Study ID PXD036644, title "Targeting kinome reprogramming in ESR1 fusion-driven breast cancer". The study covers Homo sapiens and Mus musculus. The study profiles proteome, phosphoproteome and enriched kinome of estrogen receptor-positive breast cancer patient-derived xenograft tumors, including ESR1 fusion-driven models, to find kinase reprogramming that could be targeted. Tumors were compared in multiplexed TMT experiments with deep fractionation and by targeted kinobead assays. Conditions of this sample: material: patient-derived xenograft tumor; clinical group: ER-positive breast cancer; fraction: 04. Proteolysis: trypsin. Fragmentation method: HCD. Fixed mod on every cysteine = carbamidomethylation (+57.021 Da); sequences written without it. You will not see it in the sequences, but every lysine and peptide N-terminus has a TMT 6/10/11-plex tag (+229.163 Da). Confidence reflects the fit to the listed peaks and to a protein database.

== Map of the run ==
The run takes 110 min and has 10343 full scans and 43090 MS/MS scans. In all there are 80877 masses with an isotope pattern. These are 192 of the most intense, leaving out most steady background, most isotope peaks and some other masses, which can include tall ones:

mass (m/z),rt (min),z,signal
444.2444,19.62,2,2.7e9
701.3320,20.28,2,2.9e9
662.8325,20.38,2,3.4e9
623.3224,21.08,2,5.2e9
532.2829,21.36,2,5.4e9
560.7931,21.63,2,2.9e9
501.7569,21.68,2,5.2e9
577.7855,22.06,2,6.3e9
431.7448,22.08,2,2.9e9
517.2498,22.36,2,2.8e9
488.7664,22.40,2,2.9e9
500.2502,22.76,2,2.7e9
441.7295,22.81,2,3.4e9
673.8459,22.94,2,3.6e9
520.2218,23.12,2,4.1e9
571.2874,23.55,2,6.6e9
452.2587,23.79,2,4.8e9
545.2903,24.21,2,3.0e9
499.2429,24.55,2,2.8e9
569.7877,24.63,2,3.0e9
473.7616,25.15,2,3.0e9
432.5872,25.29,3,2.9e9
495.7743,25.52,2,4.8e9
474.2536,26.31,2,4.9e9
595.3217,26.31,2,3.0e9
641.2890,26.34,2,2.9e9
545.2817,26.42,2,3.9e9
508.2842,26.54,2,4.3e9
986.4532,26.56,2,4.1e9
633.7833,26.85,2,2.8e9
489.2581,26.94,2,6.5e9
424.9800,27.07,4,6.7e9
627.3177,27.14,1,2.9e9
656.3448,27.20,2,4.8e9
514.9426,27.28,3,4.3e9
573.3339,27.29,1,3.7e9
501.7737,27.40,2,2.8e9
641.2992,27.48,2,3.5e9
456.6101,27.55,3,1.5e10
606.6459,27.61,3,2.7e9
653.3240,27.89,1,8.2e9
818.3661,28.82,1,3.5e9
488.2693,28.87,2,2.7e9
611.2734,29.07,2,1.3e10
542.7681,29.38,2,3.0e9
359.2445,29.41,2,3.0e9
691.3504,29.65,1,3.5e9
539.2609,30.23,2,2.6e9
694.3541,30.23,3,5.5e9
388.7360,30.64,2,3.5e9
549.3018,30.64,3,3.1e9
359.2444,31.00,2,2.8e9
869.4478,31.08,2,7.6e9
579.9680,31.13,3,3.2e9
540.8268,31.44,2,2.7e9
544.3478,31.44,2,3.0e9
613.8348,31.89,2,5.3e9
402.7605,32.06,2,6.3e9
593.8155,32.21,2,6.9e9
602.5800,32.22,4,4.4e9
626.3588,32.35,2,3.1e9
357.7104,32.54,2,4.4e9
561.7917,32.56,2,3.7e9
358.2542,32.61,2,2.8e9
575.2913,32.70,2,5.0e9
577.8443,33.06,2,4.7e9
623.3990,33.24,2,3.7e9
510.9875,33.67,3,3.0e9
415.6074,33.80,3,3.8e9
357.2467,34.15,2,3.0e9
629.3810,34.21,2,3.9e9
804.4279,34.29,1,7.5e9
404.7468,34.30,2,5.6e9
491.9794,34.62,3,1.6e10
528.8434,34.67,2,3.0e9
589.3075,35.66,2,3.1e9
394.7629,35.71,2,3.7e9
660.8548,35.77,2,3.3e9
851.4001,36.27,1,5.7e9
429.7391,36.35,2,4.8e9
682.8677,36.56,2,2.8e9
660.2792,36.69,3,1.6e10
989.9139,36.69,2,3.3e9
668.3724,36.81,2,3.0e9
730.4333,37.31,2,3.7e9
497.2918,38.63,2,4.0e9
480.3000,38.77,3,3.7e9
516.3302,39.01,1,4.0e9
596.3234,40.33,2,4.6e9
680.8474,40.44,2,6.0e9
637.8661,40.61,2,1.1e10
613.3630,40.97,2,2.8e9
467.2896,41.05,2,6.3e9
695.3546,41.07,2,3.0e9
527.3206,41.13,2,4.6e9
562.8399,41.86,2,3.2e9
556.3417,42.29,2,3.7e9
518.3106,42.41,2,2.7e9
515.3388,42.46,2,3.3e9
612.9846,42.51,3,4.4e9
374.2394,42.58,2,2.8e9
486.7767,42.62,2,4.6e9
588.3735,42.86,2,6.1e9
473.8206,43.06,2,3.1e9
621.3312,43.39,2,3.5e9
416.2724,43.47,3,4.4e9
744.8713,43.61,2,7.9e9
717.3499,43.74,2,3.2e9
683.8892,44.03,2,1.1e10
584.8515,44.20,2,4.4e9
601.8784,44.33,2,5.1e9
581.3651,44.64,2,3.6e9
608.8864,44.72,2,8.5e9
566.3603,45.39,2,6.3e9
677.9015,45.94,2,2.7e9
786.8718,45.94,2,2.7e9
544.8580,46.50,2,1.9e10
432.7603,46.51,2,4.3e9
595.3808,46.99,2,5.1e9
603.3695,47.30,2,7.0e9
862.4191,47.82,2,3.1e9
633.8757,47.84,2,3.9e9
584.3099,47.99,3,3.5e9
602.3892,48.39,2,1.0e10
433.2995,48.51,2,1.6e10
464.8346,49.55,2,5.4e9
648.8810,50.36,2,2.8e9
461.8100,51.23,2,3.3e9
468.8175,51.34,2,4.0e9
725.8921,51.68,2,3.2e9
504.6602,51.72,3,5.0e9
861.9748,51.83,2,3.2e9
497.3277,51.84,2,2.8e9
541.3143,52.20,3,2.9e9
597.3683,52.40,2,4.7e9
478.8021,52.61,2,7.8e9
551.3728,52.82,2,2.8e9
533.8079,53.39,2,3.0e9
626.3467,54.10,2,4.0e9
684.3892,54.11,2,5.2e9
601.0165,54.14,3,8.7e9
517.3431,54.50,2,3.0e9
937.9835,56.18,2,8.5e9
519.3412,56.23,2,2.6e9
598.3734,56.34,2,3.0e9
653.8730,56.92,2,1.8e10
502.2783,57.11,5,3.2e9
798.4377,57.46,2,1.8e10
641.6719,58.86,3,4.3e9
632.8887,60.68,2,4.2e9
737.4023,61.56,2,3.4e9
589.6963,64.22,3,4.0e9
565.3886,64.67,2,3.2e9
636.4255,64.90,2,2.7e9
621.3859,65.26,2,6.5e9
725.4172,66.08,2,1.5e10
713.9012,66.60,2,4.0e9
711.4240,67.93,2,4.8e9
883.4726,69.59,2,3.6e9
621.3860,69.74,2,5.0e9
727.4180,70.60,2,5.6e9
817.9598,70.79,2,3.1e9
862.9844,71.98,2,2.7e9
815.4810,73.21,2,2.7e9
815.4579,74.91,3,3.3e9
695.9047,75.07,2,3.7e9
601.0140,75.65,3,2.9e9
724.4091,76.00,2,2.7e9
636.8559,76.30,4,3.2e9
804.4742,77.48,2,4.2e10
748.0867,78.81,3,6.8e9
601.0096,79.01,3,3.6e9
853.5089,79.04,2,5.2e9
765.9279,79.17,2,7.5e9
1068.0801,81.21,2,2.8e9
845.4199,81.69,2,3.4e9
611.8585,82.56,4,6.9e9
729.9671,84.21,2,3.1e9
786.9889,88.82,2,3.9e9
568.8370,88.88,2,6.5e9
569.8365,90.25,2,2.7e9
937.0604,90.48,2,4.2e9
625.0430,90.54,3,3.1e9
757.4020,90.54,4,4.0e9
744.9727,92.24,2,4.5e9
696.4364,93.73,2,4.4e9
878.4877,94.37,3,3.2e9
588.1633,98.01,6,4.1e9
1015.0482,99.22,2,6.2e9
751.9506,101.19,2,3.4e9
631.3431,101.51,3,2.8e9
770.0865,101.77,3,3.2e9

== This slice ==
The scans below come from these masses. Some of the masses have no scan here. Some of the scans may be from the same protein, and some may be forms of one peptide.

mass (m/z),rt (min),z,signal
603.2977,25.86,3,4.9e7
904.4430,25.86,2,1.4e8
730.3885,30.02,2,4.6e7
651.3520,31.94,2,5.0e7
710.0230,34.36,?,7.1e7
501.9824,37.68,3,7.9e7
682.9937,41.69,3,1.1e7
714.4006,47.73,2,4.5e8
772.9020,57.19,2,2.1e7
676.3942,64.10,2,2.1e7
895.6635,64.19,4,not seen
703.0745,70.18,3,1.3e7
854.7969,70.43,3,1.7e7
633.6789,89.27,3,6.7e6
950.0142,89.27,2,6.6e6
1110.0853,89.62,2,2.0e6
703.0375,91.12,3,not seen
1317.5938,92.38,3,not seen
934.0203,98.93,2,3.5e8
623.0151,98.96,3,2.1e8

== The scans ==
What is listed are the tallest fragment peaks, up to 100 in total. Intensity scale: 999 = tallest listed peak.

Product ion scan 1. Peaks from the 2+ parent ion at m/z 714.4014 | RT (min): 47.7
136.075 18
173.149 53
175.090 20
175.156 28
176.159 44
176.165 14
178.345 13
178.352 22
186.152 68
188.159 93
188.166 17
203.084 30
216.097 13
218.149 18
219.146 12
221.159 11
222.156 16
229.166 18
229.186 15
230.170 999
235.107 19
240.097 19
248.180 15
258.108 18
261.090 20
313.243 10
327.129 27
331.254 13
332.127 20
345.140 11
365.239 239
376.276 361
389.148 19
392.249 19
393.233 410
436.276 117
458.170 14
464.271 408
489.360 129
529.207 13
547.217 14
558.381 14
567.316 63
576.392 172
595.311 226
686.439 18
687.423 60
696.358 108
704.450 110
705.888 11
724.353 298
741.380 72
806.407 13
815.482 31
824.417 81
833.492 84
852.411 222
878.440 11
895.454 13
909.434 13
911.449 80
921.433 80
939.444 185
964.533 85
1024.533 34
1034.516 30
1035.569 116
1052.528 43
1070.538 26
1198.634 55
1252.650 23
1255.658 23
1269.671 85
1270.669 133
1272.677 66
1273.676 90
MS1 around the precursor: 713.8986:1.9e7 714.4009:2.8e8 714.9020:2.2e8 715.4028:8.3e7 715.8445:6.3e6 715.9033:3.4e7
Peptide matches:
- YAMEQSIK (very high)
Source protein: Poly(U)-binding-splicing factor PUF60 (PUF60, Q9UHX1, Homo sapiens)
Peak annotations: immonium Y (136.075), AM-CO internal (175.090), AM internal (203.084), QS internal (216.097), whole tag (230.170), EQ-H2O internal (240.097), EQ internal (258.108), ME internal (261.090), EQS-H2O internal (327.129), AME internal (332.127), EQS internal (345.140), a1 (365.239), y1 (376.276), MEQ internal (389.148), b1 (393.233), a2 (436.276), b2 (464.271), y2 (489.360), y3-H2O (558.381), a3 (567.316), y3 (576.392), b3 (595.311), y4-H2O (686.439), y4-NH3 (687.423), a4 (696.358), y4 (704.450), precursor-NH3++ (705.888), b4 (724.353), y5-H2O (815.482), a5 (824.417), y5 (833.492), b5 (852.411), a6 (911.449), b6-H2O (921.433), b6 (939.444), y6 (964.533), a7 (1024.533), b7-H2O (1034.516), y7 (1035.569), b7 (1052.528)

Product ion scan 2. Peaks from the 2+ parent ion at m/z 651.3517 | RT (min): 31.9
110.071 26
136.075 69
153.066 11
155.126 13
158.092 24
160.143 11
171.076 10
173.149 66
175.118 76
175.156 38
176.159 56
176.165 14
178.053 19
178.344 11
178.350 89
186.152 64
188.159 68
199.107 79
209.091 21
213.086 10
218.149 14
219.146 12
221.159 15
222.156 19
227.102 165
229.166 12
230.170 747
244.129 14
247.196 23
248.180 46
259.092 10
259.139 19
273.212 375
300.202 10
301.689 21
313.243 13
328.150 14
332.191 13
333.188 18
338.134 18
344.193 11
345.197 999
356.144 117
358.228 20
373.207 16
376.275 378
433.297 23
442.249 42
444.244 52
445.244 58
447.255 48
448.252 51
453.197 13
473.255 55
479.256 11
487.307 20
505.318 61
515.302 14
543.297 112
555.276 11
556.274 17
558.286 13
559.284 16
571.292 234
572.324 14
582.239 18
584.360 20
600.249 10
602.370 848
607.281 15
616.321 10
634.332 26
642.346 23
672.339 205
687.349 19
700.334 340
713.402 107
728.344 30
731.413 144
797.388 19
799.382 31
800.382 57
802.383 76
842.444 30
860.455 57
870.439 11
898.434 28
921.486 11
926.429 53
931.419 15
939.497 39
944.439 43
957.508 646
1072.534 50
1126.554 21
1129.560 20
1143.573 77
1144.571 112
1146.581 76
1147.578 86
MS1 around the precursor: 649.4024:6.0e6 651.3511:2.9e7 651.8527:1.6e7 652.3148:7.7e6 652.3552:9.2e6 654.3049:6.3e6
Peptide matches:
- DPEEPEK (very high)
Source protein: Peptidylprolyl isomerase domain and WD repeat-containing protein 1 (PPWD1, Q96BP3, Homo sapiens)
Peak annotations: PE-CO internal (199.107), PE-H2O internal (209.091), PE internal (227.102), whole tag (230.170), EE internal (259.092), PEE-H2O internal (338.134), b1 (345.197), PEE internal (356.144), y1 (376.275), b2 (442.249), PEEP internal (453.197), y6++ (479.256), y2-H2O (487.307), y2 (505.318), a3 (543.297), b3 (571.292), PEEPE internal (582.239), y3-H2O (584.360), y3 (602.370), precursor-H2O++ (642.346), a4 (672.339), b4 (700.334), y4-H2O (713.402), y4 (731.413), b5 (797.388), y5-H2O (842.444), y5 (860.455), a6 (898.434), b6 (926.429), y6-H2O (939.497), y6 (957.508)

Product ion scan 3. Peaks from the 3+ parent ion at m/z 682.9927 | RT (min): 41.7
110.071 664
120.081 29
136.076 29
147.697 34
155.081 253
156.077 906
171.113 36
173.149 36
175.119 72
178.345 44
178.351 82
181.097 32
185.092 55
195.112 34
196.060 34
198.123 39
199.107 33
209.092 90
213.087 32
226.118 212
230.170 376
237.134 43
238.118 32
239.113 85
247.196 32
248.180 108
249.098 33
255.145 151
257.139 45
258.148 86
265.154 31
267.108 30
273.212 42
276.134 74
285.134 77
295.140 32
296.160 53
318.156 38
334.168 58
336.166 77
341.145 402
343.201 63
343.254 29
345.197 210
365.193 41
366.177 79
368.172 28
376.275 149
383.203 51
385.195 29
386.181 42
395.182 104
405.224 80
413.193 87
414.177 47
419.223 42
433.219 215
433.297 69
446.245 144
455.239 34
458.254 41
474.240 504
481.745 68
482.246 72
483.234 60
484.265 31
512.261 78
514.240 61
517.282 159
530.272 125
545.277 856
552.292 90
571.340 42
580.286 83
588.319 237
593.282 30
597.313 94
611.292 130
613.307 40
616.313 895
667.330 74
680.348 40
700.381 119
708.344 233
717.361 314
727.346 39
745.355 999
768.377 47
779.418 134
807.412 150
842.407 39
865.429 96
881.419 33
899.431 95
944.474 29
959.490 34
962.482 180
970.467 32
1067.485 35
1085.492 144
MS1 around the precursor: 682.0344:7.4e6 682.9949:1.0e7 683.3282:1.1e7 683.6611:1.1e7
Peptide matches:
- DEAAEPGADPPTHFQVH (very high)
Source protein: TBC1 domain family member 2B (Tbc1d2b, Q3U0J8, Mus musculus)
Peak annotations: immonium H (110.071), immonium F (120.081), PG internal (155.081), y1 (156.077), PT-CO internal (171.113), PT-H2O internal (181.097), DP-CO internal (185.092), PP internal (195.112), PT internal (199.107), DP internal (213.087), PGA internal (226.118), whole tag (230.170), y2-H2O (237.134), TH internal (239.113), y2 (255.145), HF-CO internal (257.139), FQ internal (276.134), HF internal (285.134), PPT internal (296.160), PTH-H2O internal (318.156), y5++ (334.168), PTH internal (336.166), PGAD internal (341.145), b1 (345.197), y3-H2O (365.193), y3-NH3 (366.177), THF-H2O internal (368.172), y3 (383.203), THF internal (386.181), HFQ internal (413.193), y7++ (433.219), a2 (446.245), b2 (474.240), y8++ (481.745), y8++ isotope (482.246), PTHF internal (483.234), y4-H2O (512.261), THFQ internal (514.240), a3 (517.282), y4 (530.272), b3 (545.277), PPTHF internal (580.286), a4 (588.319), PTHFQ internal (611.292), b4 (616.313), y5 (667.330), PPTHFQ internal (708.344), a5 (717.361), b5-H2O (727.346), b5 (745.355), y6 (768.377), b6 (842.407), y7 (865.429), b7-H2O (881.419), b7 (899.431), y8-H2O (944.474), y8 (962.482), b8 (970.467), b9-H2O (1067.485), b9 (1085.492)

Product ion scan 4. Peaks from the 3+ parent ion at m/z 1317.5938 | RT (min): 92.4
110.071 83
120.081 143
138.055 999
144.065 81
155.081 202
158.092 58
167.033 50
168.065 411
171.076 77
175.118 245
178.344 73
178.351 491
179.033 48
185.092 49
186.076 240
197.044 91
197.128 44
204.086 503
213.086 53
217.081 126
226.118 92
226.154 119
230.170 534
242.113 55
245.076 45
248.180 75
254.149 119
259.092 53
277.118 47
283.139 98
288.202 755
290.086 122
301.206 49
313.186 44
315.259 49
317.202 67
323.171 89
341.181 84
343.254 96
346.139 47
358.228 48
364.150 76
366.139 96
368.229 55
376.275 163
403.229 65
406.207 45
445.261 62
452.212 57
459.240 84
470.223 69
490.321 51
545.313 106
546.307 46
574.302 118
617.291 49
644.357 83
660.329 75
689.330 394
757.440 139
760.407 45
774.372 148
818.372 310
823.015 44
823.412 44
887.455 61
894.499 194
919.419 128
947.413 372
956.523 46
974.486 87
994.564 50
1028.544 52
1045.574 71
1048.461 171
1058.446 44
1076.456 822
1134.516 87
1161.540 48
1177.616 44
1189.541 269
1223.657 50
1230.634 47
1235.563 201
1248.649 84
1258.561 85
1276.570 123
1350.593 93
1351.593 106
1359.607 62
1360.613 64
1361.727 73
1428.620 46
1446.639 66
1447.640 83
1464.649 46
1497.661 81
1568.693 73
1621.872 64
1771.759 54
Peptide matches:
- SQEDEEEISTSPGVSEFVSDAFDTCSLNQEDLR at M+1 (very high)
Source protein: Synapse-associated protein 1 (Syap1, Q9D5V6, Mus musculus)
Peak annotations: immonium F (120.081), y1-NH3 (158.092), y1 (175.118), whole tag (230.170), SPG internal (242.113), PGV internal (254.149), y2 (288.202), b1 (317.202), SPGV internal (341.181), SEF-H2O internal (346.139), SEF internal (364.150), y3 (403.229), b2 (445.261), PGVSE internal (470.223), a3 (546.307), b3 (574.302), PGVSEF internal (617.291), y5 (660.329), b4 (689.330), y6 (774.372), b5 (818.372), y7 (887.455), a6 (919.419), b6 (947.413), y8 (974.486), a7 (1048.461), b7-H2O (1058.446), b7 (1076.456), y9 (1134.516), a8 (1161.540), b8 (1189.541), y10 (1235.563), b9-H2O (1258.561), b9 (1276.570), y11 (1350.593), y11 isotope (1351.593), b10-H2O (1359.607), b10-H2O isotope (1360.613), b11-H2O (1446.639), b11-H2O isotope (1447.640), b11 (1464.649), y12 (1497.661), y13 (1568.693)

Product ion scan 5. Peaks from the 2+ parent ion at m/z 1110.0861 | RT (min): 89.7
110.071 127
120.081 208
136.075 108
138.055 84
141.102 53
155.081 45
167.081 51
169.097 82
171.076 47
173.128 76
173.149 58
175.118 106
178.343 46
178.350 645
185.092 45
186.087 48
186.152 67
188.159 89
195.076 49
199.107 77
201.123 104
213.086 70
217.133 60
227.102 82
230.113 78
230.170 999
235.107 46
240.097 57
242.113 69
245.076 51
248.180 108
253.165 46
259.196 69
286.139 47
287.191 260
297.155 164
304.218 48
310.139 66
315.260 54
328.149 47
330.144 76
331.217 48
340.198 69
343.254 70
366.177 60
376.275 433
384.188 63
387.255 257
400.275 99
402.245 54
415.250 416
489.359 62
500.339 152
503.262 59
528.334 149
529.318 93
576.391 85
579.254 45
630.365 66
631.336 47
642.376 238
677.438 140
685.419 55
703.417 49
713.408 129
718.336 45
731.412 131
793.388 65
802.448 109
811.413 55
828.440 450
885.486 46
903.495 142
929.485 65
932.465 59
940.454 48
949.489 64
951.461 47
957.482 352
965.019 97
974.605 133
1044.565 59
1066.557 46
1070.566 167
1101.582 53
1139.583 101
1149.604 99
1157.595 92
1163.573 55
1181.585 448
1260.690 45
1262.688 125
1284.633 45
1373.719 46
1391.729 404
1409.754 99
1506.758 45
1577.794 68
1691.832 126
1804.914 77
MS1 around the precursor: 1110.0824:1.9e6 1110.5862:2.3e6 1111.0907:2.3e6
Peptide matches:
- GQLNADEISLRPAQSFLM (very high)
Source protein: Eukaryotic translation initiation factor 4 gamma 2 (EIF4G2, P78344, Homo sapiens)
Peak annotations: immonium F (120.081), whole tag (230.170), a1 (259.196), b1 (287.191), PAQ internal (297.155), PAQS internal (384.188), a2 (387.255), b2 (415.250), a3 (500.339), b3 (528.334), b4 (642.376), a5 (685.419), b5 (713.408), y7 (793.388), b6-NH3 (811.413), b6 (828.440), a7 (929.485), y8-NH3 (932.465), b7-NH3 (940.454), y8 (949.489), b7 (957.482), y9-H2O (1044.565), b8 (1070.566), b9-H2O (1139.583), y10 (1149.604), b9 (1157.595), y11 (1262.688), y12-H2O (1373.719), y12 (1391.729), b11-NH3 (1409.754), y13 (1506.758), y14 (1577.794), y15 (1691.832), y16 (1804.914)

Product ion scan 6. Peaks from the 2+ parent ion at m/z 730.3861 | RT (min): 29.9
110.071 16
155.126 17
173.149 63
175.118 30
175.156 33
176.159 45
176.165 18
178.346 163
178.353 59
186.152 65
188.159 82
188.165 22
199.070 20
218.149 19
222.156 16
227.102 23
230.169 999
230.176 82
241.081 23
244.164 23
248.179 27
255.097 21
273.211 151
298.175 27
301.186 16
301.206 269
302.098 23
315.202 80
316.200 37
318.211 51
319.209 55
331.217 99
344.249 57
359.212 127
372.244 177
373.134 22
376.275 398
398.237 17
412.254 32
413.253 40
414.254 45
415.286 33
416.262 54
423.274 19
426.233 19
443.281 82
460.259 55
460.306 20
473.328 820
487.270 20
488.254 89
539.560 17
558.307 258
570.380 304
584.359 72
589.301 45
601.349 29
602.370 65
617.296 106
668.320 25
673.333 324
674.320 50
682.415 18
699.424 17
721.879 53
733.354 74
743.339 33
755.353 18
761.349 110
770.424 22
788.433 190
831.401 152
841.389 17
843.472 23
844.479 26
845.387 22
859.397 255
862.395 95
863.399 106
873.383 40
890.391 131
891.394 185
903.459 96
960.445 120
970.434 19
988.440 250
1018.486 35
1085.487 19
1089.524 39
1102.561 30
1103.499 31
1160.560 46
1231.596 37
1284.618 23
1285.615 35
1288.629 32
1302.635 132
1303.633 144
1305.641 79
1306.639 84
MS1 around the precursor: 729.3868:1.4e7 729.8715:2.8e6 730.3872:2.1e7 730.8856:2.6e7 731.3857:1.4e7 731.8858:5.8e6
Peptide matches:
- EEEGSEPPK (very high)
Source protein: Peptidyl-prolyl cis-trans isomerase E (PPIE, Q9UNP9, Homo sapiens)
Peak annotations: whole tag (230.169), a1 (331.217), b1 (359.212), y1 (376.275), a2 (460.259), y2 (473.328), b2 (488.254), y3 (570.380), a3 (589.301), b3 (617.296), b4 (674.320), y4 (699.424), precursor-NH3++ (721.879), a5 (733.354), b5-H2O (743.339), b5 (761.349), y6 (843.472), a6 (862.395), b6 (890.391)
Apparently also in the isolation window: AAADDGEEPK (2+, m/z 730.88): b2 (372.244), b3 (443.281), b4 (558.307), y3 (602.370), b5 (673.333), y5 (788.433), b7 (859.397), y6 (903.459), b8 (988.440), y7 (1018.486), b9 (1085.487), y8 (1089.524), y9 (1160.560)

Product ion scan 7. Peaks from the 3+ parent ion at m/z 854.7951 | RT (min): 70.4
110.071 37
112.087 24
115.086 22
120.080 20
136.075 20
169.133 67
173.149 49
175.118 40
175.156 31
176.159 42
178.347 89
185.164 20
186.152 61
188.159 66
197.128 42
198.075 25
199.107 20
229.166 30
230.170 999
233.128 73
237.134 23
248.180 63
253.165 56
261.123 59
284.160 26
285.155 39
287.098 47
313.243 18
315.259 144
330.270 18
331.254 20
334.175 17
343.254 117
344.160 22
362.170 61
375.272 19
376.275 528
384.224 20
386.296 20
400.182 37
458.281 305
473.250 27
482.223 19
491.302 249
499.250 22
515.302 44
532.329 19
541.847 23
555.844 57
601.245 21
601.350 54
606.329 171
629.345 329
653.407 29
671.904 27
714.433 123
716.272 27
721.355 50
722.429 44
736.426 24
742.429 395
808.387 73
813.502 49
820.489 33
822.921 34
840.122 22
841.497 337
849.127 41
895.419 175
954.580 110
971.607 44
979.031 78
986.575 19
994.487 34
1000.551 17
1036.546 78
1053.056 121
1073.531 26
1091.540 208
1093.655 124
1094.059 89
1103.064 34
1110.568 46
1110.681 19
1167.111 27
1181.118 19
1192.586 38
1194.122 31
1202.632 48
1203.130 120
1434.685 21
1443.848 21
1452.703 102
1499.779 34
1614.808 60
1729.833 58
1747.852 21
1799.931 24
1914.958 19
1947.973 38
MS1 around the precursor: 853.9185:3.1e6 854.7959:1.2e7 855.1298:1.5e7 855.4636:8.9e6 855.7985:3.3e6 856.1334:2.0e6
Peptide matches:
- IDGNLVIRPYTPVSSDDDK (very high)
Source protein: NADH-cytochrome b5 reductase 3 (Cyb5r3, Q9DCN2, Mus musculus)
Peak annotations: immonium R-NH3 (112.087), immonium Y (136.075), PV-CO internal (169.133), PV internal (197.128), TP internal (199.107), whole tag (230.170), PY-CO internal (233.128), PY internal (261.123), PVS internal (284.160), GNL internal (285.155), DGN internal (287.098), a1 (315.259), b1 (343.254), PYT-H2O internal (344.160), PYT internal (362.170), y1 (376.275), GNLV internal (384.224), DGNL internal (400.182), b2 (458.281), y2 (491.302), b3 (515.302), b8++ (555.844), PVSSDD internal (601.245), a4 (601.350), y3 (606.329), b4 (629.345), a5 (714.433), y4 (721.355), b11++ (736.426), b5 (742.429), y5 (808.387), a6 (813.502), b6 (841.497), precursor-NH3+++ (849.127), y6 (895.419), b7 (954.580), b16++ (979.031), y7 (994.487), b17++ (1036.546), y17++ (1053.056), y8-H2O (1073.531), y8 (1091.540), b8-NH3 (1093.655), b18++ (1094.059), y18++ (1110.568), b8 (1110.681), y9 (1192.586), y11-H2O (1434.685), y11 (1452.703)

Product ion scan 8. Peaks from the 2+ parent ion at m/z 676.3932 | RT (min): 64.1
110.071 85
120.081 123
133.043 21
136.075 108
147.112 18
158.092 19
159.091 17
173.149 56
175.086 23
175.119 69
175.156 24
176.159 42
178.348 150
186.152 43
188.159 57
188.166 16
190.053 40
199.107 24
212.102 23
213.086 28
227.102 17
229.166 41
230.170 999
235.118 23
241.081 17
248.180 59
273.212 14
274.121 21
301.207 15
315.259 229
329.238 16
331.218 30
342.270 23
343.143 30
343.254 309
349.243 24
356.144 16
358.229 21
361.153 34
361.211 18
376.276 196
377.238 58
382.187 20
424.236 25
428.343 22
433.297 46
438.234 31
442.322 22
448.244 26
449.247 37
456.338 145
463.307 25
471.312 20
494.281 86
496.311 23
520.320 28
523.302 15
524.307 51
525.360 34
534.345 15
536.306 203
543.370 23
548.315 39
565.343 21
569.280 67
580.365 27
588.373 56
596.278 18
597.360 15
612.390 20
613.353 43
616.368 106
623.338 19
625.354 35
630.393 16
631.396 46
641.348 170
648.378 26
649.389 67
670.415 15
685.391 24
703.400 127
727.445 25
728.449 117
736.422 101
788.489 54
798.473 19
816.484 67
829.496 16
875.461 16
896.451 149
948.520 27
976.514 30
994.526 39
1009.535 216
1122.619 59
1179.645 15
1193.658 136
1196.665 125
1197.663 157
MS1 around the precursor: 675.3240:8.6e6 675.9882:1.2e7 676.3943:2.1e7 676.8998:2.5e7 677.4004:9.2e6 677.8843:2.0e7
Peptide matches:
- ILCISCK (very high)
Source protein: Sodium channel regulatory subunit beta-1 (SCN1B, Q07699, Homo sapiens)
Peak annotations: immonium C(cam) (133.043), whole tag (230.170), a1 (315.259), CIS-H2O internal (343.143), b1 (343.254), CIS internal (361.153), y1 (376.276), a2 (428.343), b2 (456.338), y2 (536.306), a3 (588.373), b3 (616.368), y3 (623.338), y4 (736.422), a5 (788.489), b5-H2O (798.473), b5 (816.484), y5 (896.451), a6 (948.520), b6 (976.514), y6 (1009.535)
Apparently also in the isolation window: FFTPPASK (2+, m/z 676.90): y2 (463.307), b2 (524.307), y3 (534.345), b3 (625.354), y4 (631.396), y5 (728.449), y6 (829.496)

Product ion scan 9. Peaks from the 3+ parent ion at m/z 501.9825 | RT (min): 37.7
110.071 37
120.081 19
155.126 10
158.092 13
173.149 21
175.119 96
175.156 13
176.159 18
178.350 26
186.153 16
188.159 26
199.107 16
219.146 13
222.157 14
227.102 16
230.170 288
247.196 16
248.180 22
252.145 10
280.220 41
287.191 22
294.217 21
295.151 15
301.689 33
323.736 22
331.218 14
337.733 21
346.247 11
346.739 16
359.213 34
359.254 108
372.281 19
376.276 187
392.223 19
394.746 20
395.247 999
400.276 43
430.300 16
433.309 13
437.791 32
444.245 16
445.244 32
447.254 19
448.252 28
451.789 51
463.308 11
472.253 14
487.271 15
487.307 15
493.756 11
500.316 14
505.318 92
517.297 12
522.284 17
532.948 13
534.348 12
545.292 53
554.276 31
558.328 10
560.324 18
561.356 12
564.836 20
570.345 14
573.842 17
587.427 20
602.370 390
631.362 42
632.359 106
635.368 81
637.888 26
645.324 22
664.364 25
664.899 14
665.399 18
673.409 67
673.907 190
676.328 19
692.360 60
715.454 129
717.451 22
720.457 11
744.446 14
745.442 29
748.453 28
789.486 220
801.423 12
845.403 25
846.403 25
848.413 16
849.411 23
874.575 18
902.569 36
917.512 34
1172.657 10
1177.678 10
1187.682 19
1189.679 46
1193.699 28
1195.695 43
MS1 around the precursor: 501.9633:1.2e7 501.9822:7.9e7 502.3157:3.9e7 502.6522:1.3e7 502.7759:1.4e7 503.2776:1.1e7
Peptide matches:
- KSDIPEK (very high)
Source protein: Nucleolar transcription factor 1 (UBTF, P17480, Homo sapiens)
Peak annotations: PE-CO internal (199.107), PE internal (227.102), whole tag (230.170), b1++ (294.217), y3++ (301.689), b2++ (337.733), y1 (376.276), b3++ (395.247), b4++ (451.789), y2-H2O (487.307), b5++ (500.316), y2 (505.318), b6++ (564.836), b1 (587.427), y3 (602.370), y4 (715.454), b3 (789.486), a4 (874.575), b4 (902.569), y6 (917.512)

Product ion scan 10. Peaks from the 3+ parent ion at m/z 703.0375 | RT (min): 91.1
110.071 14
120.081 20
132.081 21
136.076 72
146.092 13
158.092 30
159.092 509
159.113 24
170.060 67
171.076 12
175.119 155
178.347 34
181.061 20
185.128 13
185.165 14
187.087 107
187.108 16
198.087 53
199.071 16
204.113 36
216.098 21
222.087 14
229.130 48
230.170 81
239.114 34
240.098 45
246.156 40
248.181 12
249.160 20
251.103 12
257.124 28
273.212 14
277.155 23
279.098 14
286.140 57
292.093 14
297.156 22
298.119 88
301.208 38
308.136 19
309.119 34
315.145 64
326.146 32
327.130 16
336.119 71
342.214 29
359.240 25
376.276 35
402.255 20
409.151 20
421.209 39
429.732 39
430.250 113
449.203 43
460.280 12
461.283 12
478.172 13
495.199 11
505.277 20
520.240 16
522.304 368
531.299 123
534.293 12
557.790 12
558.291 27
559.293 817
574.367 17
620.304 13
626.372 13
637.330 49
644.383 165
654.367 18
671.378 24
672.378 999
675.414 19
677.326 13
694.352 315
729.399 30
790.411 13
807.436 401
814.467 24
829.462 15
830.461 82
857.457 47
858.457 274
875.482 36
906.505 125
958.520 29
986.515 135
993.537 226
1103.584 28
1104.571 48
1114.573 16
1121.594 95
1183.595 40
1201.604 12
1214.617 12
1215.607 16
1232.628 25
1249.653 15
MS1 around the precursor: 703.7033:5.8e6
Peptide matches:
- AEEIWQQSVIGDYLAR (very high)
Source protein: Nucleolar transcription factor 1 (UBTF, P17480, Homo sapiens)
Peak annotations: immonium Y (136.076), y1-NH3 (158.092), immonium W (159.092), SV-CO internal (159.113), y1 (175.119), LA internal (185.128), SV internal (187.108), QS-H2O internal (198.087), QS internal (216.098), y2-NH3 (229.130), whole tag (230.170), y2 (246.156), YL-CO internal (249.160), DY-CO internal (251.103), QQ internal (257.124), a1 (273.212), YL internal (277.155), DY internal (279.098), IGD internal (286.140), b1 (301.208), WQ internal (315.145), GDY internal (336.119), y3-NH3 (342.214), y3 (359.240), a2 (402.255), b2 (430.250), IGDY internal (449.203), y4-NH3 (505.277), y4 (522.304), a3 (531.299), b3 (559.293), y5-NH3 (620.304), y5 (637.330), a4 (644.383), b4-H2O (654.367), b4 (672.378), y6-NH3 (677.326), y6 (694.352), y7-NH3 (790.411), y7 (807.436), a5 (830.461), b5 (858.457), y8 (906.505), a6 (958.520), b6 (986.515), y9 (993.537), y10-H2O (1103.584), y10-NH3 (1104.571), b7 (1114.573), y10 (1121.594), b8-H2O (1183.595), b8 (1201.604), y11-NH3 (1232.628), y11 (1249.653)

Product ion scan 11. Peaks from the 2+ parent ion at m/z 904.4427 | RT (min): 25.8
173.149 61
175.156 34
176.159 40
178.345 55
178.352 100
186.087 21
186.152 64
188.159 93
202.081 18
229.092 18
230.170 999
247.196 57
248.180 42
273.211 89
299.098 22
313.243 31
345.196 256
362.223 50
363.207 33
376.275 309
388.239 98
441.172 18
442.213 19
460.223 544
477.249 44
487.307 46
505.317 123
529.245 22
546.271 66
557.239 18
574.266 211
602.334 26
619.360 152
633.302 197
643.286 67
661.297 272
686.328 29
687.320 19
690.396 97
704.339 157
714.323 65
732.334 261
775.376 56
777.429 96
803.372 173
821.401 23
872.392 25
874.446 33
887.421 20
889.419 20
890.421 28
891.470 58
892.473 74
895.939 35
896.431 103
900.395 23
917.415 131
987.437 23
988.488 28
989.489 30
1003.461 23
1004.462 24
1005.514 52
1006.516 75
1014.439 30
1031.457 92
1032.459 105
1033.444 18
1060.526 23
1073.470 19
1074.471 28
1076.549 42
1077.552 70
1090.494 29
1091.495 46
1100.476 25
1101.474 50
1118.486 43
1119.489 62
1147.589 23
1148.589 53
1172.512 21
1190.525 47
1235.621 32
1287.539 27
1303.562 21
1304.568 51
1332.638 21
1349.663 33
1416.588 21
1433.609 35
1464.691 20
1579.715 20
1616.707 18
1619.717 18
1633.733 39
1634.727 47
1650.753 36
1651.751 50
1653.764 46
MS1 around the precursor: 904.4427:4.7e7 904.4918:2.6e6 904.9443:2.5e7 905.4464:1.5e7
Peptide matches:
- DDNSAANNSANEK (very high)
Source protein: Eukaryotic translation initiation factor 4 gamma 2 (EIF4G2, P78344, Homo sapiens)
Peak annotations: AN internal (186.087), NS internal (202.081), NN internal (229.092), whole tag (230.170), b1 (345.196), y1 (376.275), b2-H2O (442.213), b2 (460.223), y2-H2O (487.307), y2 (505.317), a3 (546.271), b3-NH3 (557.239), b3 (574.266), y3-NH3 (602.334), y3 (619.360), a4 (633.302), b4-H2O (643.286), b4 (661.297), y4 (690.396), a5 (704.339), b5-H2O (714.323), b5 (732.334), a6 (775.376), y5 (777.429), b6 (803.372), y6-NH3 (874.446), a7 (889.419), y6 (891.470), b7-NH3 (900.395), b7 (917.415), y7-NH3 (988.488), y7-NH3 isotope (989.489), a8 (1003.461), a8 isotope (1004.462), y7 (1005.514), b8-NH3 (1014.439), b8 (1031.457), b8 isotope (1032.459), y8 (1076.549), a9 (1090.494), b9-H2O (1100.476), b9 (1118.486), y9 (1147.589), b11 (1303.562)

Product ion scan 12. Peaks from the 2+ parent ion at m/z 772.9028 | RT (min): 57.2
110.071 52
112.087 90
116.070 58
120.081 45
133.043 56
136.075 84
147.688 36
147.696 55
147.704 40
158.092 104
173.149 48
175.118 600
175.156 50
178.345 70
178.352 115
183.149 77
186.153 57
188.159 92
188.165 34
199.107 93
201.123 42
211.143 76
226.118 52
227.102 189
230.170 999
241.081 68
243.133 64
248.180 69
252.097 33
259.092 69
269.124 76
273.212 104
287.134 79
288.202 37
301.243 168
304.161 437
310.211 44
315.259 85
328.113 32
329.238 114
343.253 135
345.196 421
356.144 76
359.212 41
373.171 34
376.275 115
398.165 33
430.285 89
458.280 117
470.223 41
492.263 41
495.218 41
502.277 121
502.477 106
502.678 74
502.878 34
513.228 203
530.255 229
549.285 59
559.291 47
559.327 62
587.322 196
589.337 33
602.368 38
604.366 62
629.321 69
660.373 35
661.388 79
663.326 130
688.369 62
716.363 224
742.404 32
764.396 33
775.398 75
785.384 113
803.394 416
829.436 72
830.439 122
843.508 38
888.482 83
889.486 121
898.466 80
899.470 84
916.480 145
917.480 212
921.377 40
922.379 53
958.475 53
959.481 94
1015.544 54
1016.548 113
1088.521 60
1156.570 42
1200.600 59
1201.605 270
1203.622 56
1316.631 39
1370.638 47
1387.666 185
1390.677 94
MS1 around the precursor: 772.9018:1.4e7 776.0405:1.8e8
Peptide matches:
- DLEESLVPEER (very high)
Source protein: TBC1 domain family member 2B (Tbc1d2b, Q3U0J8, Mus musculus)
Peak annotations: immonium R-NH3 (112.087), y1-NH3 (158.092), y1 (175.118), whole tag (230.170), y2-NH3 (287.134), y2 (304.161), LVP internal (310.211), b1 (345.196), PEE internal (356.144), a2 (430.285), b2 (458.280), y4-NH3 (513.228), y4 (530.255), a3 (559.327), b3 (587.322), y5 (629.321), a4 (688.369), b4 (716.363), y6 (742.404), precursor-NH3++ (764.396), a5 (775.398), b5-H2O (785.384), b5 (803.394), y7 (829.436), a6 (888.482), b6-H2O (898.466), b6-H2O isotope (899.470), b6 (916.480), y8 (958.475), b7 (1015.544), y10 (1200.600)

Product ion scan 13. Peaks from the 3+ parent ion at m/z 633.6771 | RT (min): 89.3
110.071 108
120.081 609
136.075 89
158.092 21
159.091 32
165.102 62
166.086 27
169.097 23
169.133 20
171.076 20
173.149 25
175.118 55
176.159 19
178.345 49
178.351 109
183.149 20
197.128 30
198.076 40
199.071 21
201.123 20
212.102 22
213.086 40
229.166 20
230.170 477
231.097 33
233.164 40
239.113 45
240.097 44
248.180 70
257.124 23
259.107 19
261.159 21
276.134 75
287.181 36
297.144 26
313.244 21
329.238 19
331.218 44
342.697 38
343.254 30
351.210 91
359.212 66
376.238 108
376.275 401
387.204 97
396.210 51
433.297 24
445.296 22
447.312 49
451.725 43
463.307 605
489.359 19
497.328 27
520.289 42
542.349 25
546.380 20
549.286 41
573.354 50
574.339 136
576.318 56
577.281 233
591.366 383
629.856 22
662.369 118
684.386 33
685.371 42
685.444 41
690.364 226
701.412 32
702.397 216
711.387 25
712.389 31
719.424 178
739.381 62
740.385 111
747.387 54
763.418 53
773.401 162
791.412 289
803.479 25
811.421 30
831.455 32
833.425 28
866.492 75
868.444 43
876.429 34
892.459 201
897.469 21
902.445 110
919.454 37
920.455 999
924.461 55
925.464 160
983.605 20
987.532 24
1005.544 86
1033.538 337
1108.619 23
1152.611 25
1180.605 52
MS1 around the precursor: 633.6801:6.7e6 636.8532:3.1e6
Peptide matches:
- EW(diox)LTELFQQSK (high)
Source protein: Eukaryotic translation initiation factor 4 gamma 2 (EIF4G2, P78344, Homo sapiens)
Peak annotations: immonium F (120.081), immonium W (159.091), TE-H2O internal (213.086), whole tag (230.170), TE internal (231.097), LF-CO internal (233.164), QQ internal (257.124), LF internal (261.159), FQ internal (276.134), y3-H2O++ (287.181), a1 (331.218), y4-H2O++ (351.210), b1 (359.212), y1 (376.275), y2-H2O (445.296), y2 (463.307), a2 (549.286), y3-H2O (573.354), y3-NH3 (574.339), b2 (577.281), y3 (591.366), a3 (662.369), b3 (690.364), y4-H2O (701.412), y4-NH3 (702.397), y4 (719.424), a4 (763.418), b4-H2O (773.401), b4 (791.412), y5 (866.492), a5 (892.459), b5-H2O (902.445), b5 (920.455), a6 (1005.544), b6 (1033.538), y7 (1108.619), a7 (1152.611), b7 (1180.605)

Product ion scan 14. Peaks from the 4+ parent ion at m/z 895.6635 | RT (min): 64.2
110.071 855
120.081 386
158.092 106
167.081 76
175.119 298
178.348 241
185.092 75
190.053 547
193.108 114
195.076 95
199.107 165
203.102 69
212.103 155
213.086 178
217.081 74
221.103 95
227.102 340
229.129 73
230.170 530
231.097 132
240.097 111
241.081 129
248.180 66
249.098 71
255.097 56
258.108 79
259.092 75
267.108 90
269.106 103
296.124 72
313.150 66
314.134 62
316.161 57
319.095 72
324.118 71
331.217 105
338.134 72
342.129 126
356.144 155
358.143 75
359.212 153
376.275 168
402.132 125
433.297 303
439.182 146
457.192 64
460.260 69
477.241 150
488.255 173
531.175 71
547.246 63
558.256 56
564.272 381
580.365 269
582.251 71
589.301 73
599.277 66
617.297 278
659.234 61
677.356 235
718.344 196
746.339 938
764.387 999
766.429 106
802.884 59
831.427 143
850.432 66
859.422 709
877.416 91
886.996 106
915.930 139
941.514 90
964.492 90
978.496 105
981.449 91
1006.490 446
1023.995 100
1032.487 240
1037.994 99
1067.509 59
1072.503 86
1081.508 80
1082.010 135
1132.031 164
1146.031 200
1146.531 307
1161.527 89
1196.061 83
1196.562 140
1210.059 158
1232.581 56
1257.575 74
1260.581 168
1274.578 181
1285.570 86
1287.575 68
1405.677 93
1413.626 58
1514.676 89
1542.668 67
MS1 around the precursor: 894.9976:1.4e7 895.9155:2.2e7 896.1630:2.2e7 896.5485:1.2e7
Peptide matches:
- EEEELFPESERPEMLSEQEHMSISGSSAR (very high)
Source protein: Poly(U)-binding-splicing factor PUF60 (PUF60, Q9UHX1, Homo sapiens)
Peak annotations: immonium H (110.071), immonium F (120.081), y1-NH3 (158.092), y1 (175.119), PE-CO internal (199.107), ES internal (217.081), PE internal (227.102), y2-NH3 (229.129), whole tag (230.170), EE-CO internal (231.097), EQ-H2O internal (240.097), EE-H2O internal (241.081), EH-H2O internal (249.098), EQ internal (258.108), EE internal (259.092), EH internal (267.108), HM internal (269.106), PES-H2O internal (296.124), PES internal (314.134), y3-NH3 (316.161), a1 (331.217), PEM internal (358.143), b1 (359.212), a2 (460.260), y5 (477.241), b2 (488.255), y6-NH3 (547.246), PEMLS internal (558.256), y6 (564.272), a3 (589.301), PESER internal (599.277), b3 (617.297), y7 (677.356), a4 (718.344), b4 (746.339), y8 (764.387), b11++ (802.884), a5 (831.427), b5 (859.422), y9-H2O (877.416), b13++ (915.930), a6 (978.496), b14++ (981.449), b6 (1006.490), y10 (1032.487), b15++ (1037.994), b16-H2O++ (1072.503), b16++ (1081.508), b16++ isotope (1082.010), b17++ (1146.031), b17++ isotope (1146.531), y11 (1161.527), b18++ (1210.059), b8 (1232.581), b19++ (1274.578), y23++ (1287.575)

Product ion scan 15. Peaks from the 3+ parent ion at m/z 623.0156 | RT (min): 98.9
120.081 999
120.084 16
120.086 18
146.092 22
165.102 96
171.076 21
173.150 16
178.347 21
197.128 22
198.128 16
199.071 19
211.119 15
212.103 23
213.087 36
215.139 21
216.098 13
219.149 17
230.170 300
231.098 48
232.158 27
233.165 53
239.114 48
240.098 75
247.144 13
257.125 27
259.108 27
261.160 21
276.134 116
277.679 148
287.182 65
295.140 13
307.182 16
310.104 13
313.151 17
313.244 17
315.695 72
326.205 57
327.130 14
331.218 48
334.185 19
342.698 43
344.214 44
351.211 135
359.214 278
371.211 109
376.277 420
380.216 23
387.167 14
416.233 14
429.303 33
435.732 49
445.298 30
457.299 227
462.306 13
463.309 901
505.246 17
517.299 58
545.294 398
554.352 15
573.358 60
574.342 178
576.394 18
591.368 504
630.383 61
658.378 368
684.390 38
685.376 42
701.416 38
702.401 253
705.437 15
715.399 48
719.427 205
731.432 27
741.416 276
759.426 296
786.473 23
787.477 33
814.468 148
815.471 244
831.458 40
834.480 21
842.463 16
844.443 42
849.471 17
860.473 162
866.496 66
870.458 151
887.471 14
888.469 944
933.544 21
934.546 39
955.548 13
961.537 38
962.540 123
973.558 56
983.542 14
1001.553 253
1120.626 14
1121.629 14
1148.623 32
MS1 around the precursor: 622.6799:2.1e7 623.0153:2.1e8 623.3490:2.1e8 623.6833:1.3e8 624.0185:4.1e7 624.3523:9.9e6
Relative to scan 13, this peptide measures about 31.98 Da lighter. Shared peaks include scan 13's b1, y1, y2, y3, y4 and y5. Shifted by that mass: scan 13's b2 to 545.294, b3 to 658.378, b4 to 759.426, b5 to 888.469, b6 to 1001.553.
Peptide matches:
- EWLTELFQQSK (very high)
Source protein: Eukaryotic translation initiation factor 4 gamma 2 (EIF4G2, P78344, Homo sapiens)
Peak annotations: immonium F (120.081), LT-H2O internal (197.128), TE-H2O internal (213.087), LT internal (215.139), QS internal (216.098), whole tag (230.170), TE internal (231.098), y2++ (232.158), LF-CO internal (233.165), QQ internal (257.125), LF internal (261.160), FQ internal (276.134), y3-H2O++ (287.182), a1 (331.218), y4-H2O++ (351.211), b1 (359.214), y1 (376.277), y2-H2O (445.298), y2 (463.309), a2 (517.299), b2 (545.294), y3-H2O (573.358), y3-NH3 (574.342), y3 (591.368), a3 (630.383), b3 (658.378), y4-H2O (701.416), y4-NH3 (702.401), y4 (719.427), a4 (731.432), b4-H2O (741.416), b4 (759.426), y5-NH3 (849.471), a5 (860.473), y5 (866.496), b5-H2O (870.458), b5 (888.469), a6 (973.558), b6-H2O (983.542), b6 (1001.553), a7 (1120.626), a7 isotope (1121.629), b7 (1148.623)

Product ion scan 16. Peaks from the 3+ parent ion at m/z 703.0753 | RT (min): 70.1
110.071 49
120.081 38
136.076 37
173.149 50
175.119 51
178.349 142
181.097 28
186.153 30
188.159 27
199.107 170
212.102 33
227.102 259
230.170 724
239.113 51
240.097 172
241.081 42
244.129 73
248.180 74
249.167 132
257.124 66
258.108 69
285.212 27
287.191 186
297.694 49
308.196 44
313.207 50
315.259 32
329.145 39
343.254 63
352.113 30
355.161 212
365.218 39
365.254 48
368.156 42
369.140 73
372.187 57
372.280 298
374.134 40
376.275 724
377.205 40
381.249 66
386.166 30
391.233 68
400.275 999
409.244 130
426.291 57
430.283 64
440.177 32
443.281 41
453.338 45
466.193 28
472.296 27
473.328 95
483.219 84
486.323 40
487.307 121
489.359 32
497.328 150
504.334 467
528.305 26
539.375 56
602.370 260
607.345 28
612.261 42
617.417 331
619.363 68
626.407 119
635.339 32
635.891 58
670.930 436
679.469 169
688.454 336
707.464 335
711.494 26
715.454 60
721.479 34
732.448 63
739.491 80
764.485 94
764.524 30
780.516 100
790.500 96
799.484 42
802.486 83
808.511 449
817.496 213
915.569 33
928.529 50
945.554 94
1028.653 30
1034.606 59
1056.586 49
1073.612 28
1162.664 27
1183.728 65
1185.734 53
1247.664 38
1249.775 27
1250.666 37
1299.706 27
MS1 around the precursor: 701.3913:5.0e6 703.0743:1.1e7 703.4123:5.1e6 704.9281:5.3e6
Peptide matches:
- GLPPLTPEQQEALQK (very high)
Source protein: Poly(U)-binding-splicing factor PUF60 (PUF60, Q9UHX1, Homo sapiens)
Peak annotations: TP-H2O internal (181.097), TP internal (199.107), PE internal (227.102), whole tag (230.170), EQ-H2O internal (240.097), QQ internal (257.124), EQ internal (258.108), b1 (287.191), LPP internal (308.196), QEA internal (329.145), PEQ internal (355.161), EQQ-H2O internal (368.156), a2 (372.280), y1 (376.275), EQQ internal (386.166), b2 (400.275), PPLT internal (409.244), PEQQ internal (483.219), y2-H2O (486.323), y2-NH3 (487.307), b3 (497.328), y2 (504.334), y7-H2O++ (528.305), PEQQE internal (612.261), y3 (617.417), PPLTPE internal (635.339), a5 (679.469), y4 (688.454), b5 (707.464), a6 (780.516), b6-H2O (790.500), y5-H2O (799.484), b6 (808.511), y5 (817.496), y6-NH3 (928.529), y6 (945.554), b8 (1034.606), y7-NH3 (1056.586), y7 (1073.612), b9 (1162.664), y9 (1299.706)

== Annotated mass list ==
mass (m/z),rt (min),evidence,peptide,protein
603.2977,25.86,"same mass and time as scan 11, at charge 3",DDNSAANNSANEK,EIF4G2
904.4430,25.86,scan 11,DDNSAANNSANEK,EIF4G2
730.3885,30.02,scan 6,EEEGSEPPK,PPIE
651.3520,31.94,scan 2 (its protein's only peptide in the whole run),DPEEPEK,PPWD1 (rests on one peptide)
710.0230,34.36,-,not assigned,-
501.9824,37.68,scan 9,KSDIPEK,UBTF
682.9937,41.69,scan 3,DEAAEPGADPPTHFQVH,Tbc1d2b
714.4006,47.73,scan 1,YAMEQSIK,PUF60
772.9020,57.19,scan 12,DLEESLVPEER,Tbc1d2b
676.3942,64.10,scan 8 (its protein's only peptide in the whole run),ILCISCK,SCN1B (rests on one peptide)
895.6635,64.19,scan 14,EEEELFPESERPEMLSEQEHMSISGSSAR,PUF60
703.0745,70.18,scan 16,GLPPLTPEQQEALQK,PUF60
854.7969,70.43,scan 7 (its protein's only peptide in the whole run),IDGNLVIRPYTPVSSDDDK,Cyb5r3 (rests on one peptide)
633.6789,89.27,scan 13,EW(diox)LTELFQQSK,EIF4G2
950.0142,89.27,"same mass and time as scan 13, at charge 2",EW(diox)LTELFQQSK,EIF4G2
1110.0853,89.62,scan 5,GQLNADEISLRPAQSFLM,EIF4G2
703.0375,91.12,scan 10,AEEIWQQSVIGDYLAR,UBTF
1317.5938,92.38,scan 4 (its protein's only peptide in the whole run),SQEDEEEISTSPGVSEFVSDAFDTCSLNQEDLR at M+1,Syap1 (rests on one peptide)
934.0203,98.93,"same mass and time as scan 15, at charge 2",EWLTELFQQSK,EIF4G2
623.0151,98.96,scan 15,EWLTELFQQSK,EIF4G2

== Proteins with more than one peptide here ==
- Scans 1, 14 and 16: 3 peptides of Poly(U)-binding-splicing factor PUF60 (PUF60, Q9UHX1, Homo sapiens). These scans cover residues 55-69, 73-80 and 420-448 of its 559 residues.
- Scans 3 and 12: 2 peptides of TBC1 domain family member 2B (Tbc1d2b, Q3U0J8, Mus musculus). These scans cover residues 95-111 and 263-273 of its 965 residues.
- Scans 5, 11, 13 and 15: 3 peptides of Eukaryotic translation initiation factor 4 gamma 2 (EIF4G2, P78344, Homo sapiens). These scans cover residues 59-71, 465-482 and 688-698 of its 907 residues.
- Scans 9 and 10: 2 peptides of Nucleolar transcription factor 1 (UBTF, P17480, Homo sapiens). These scans cover residues 192-198 and 488-503 of its 764 residues.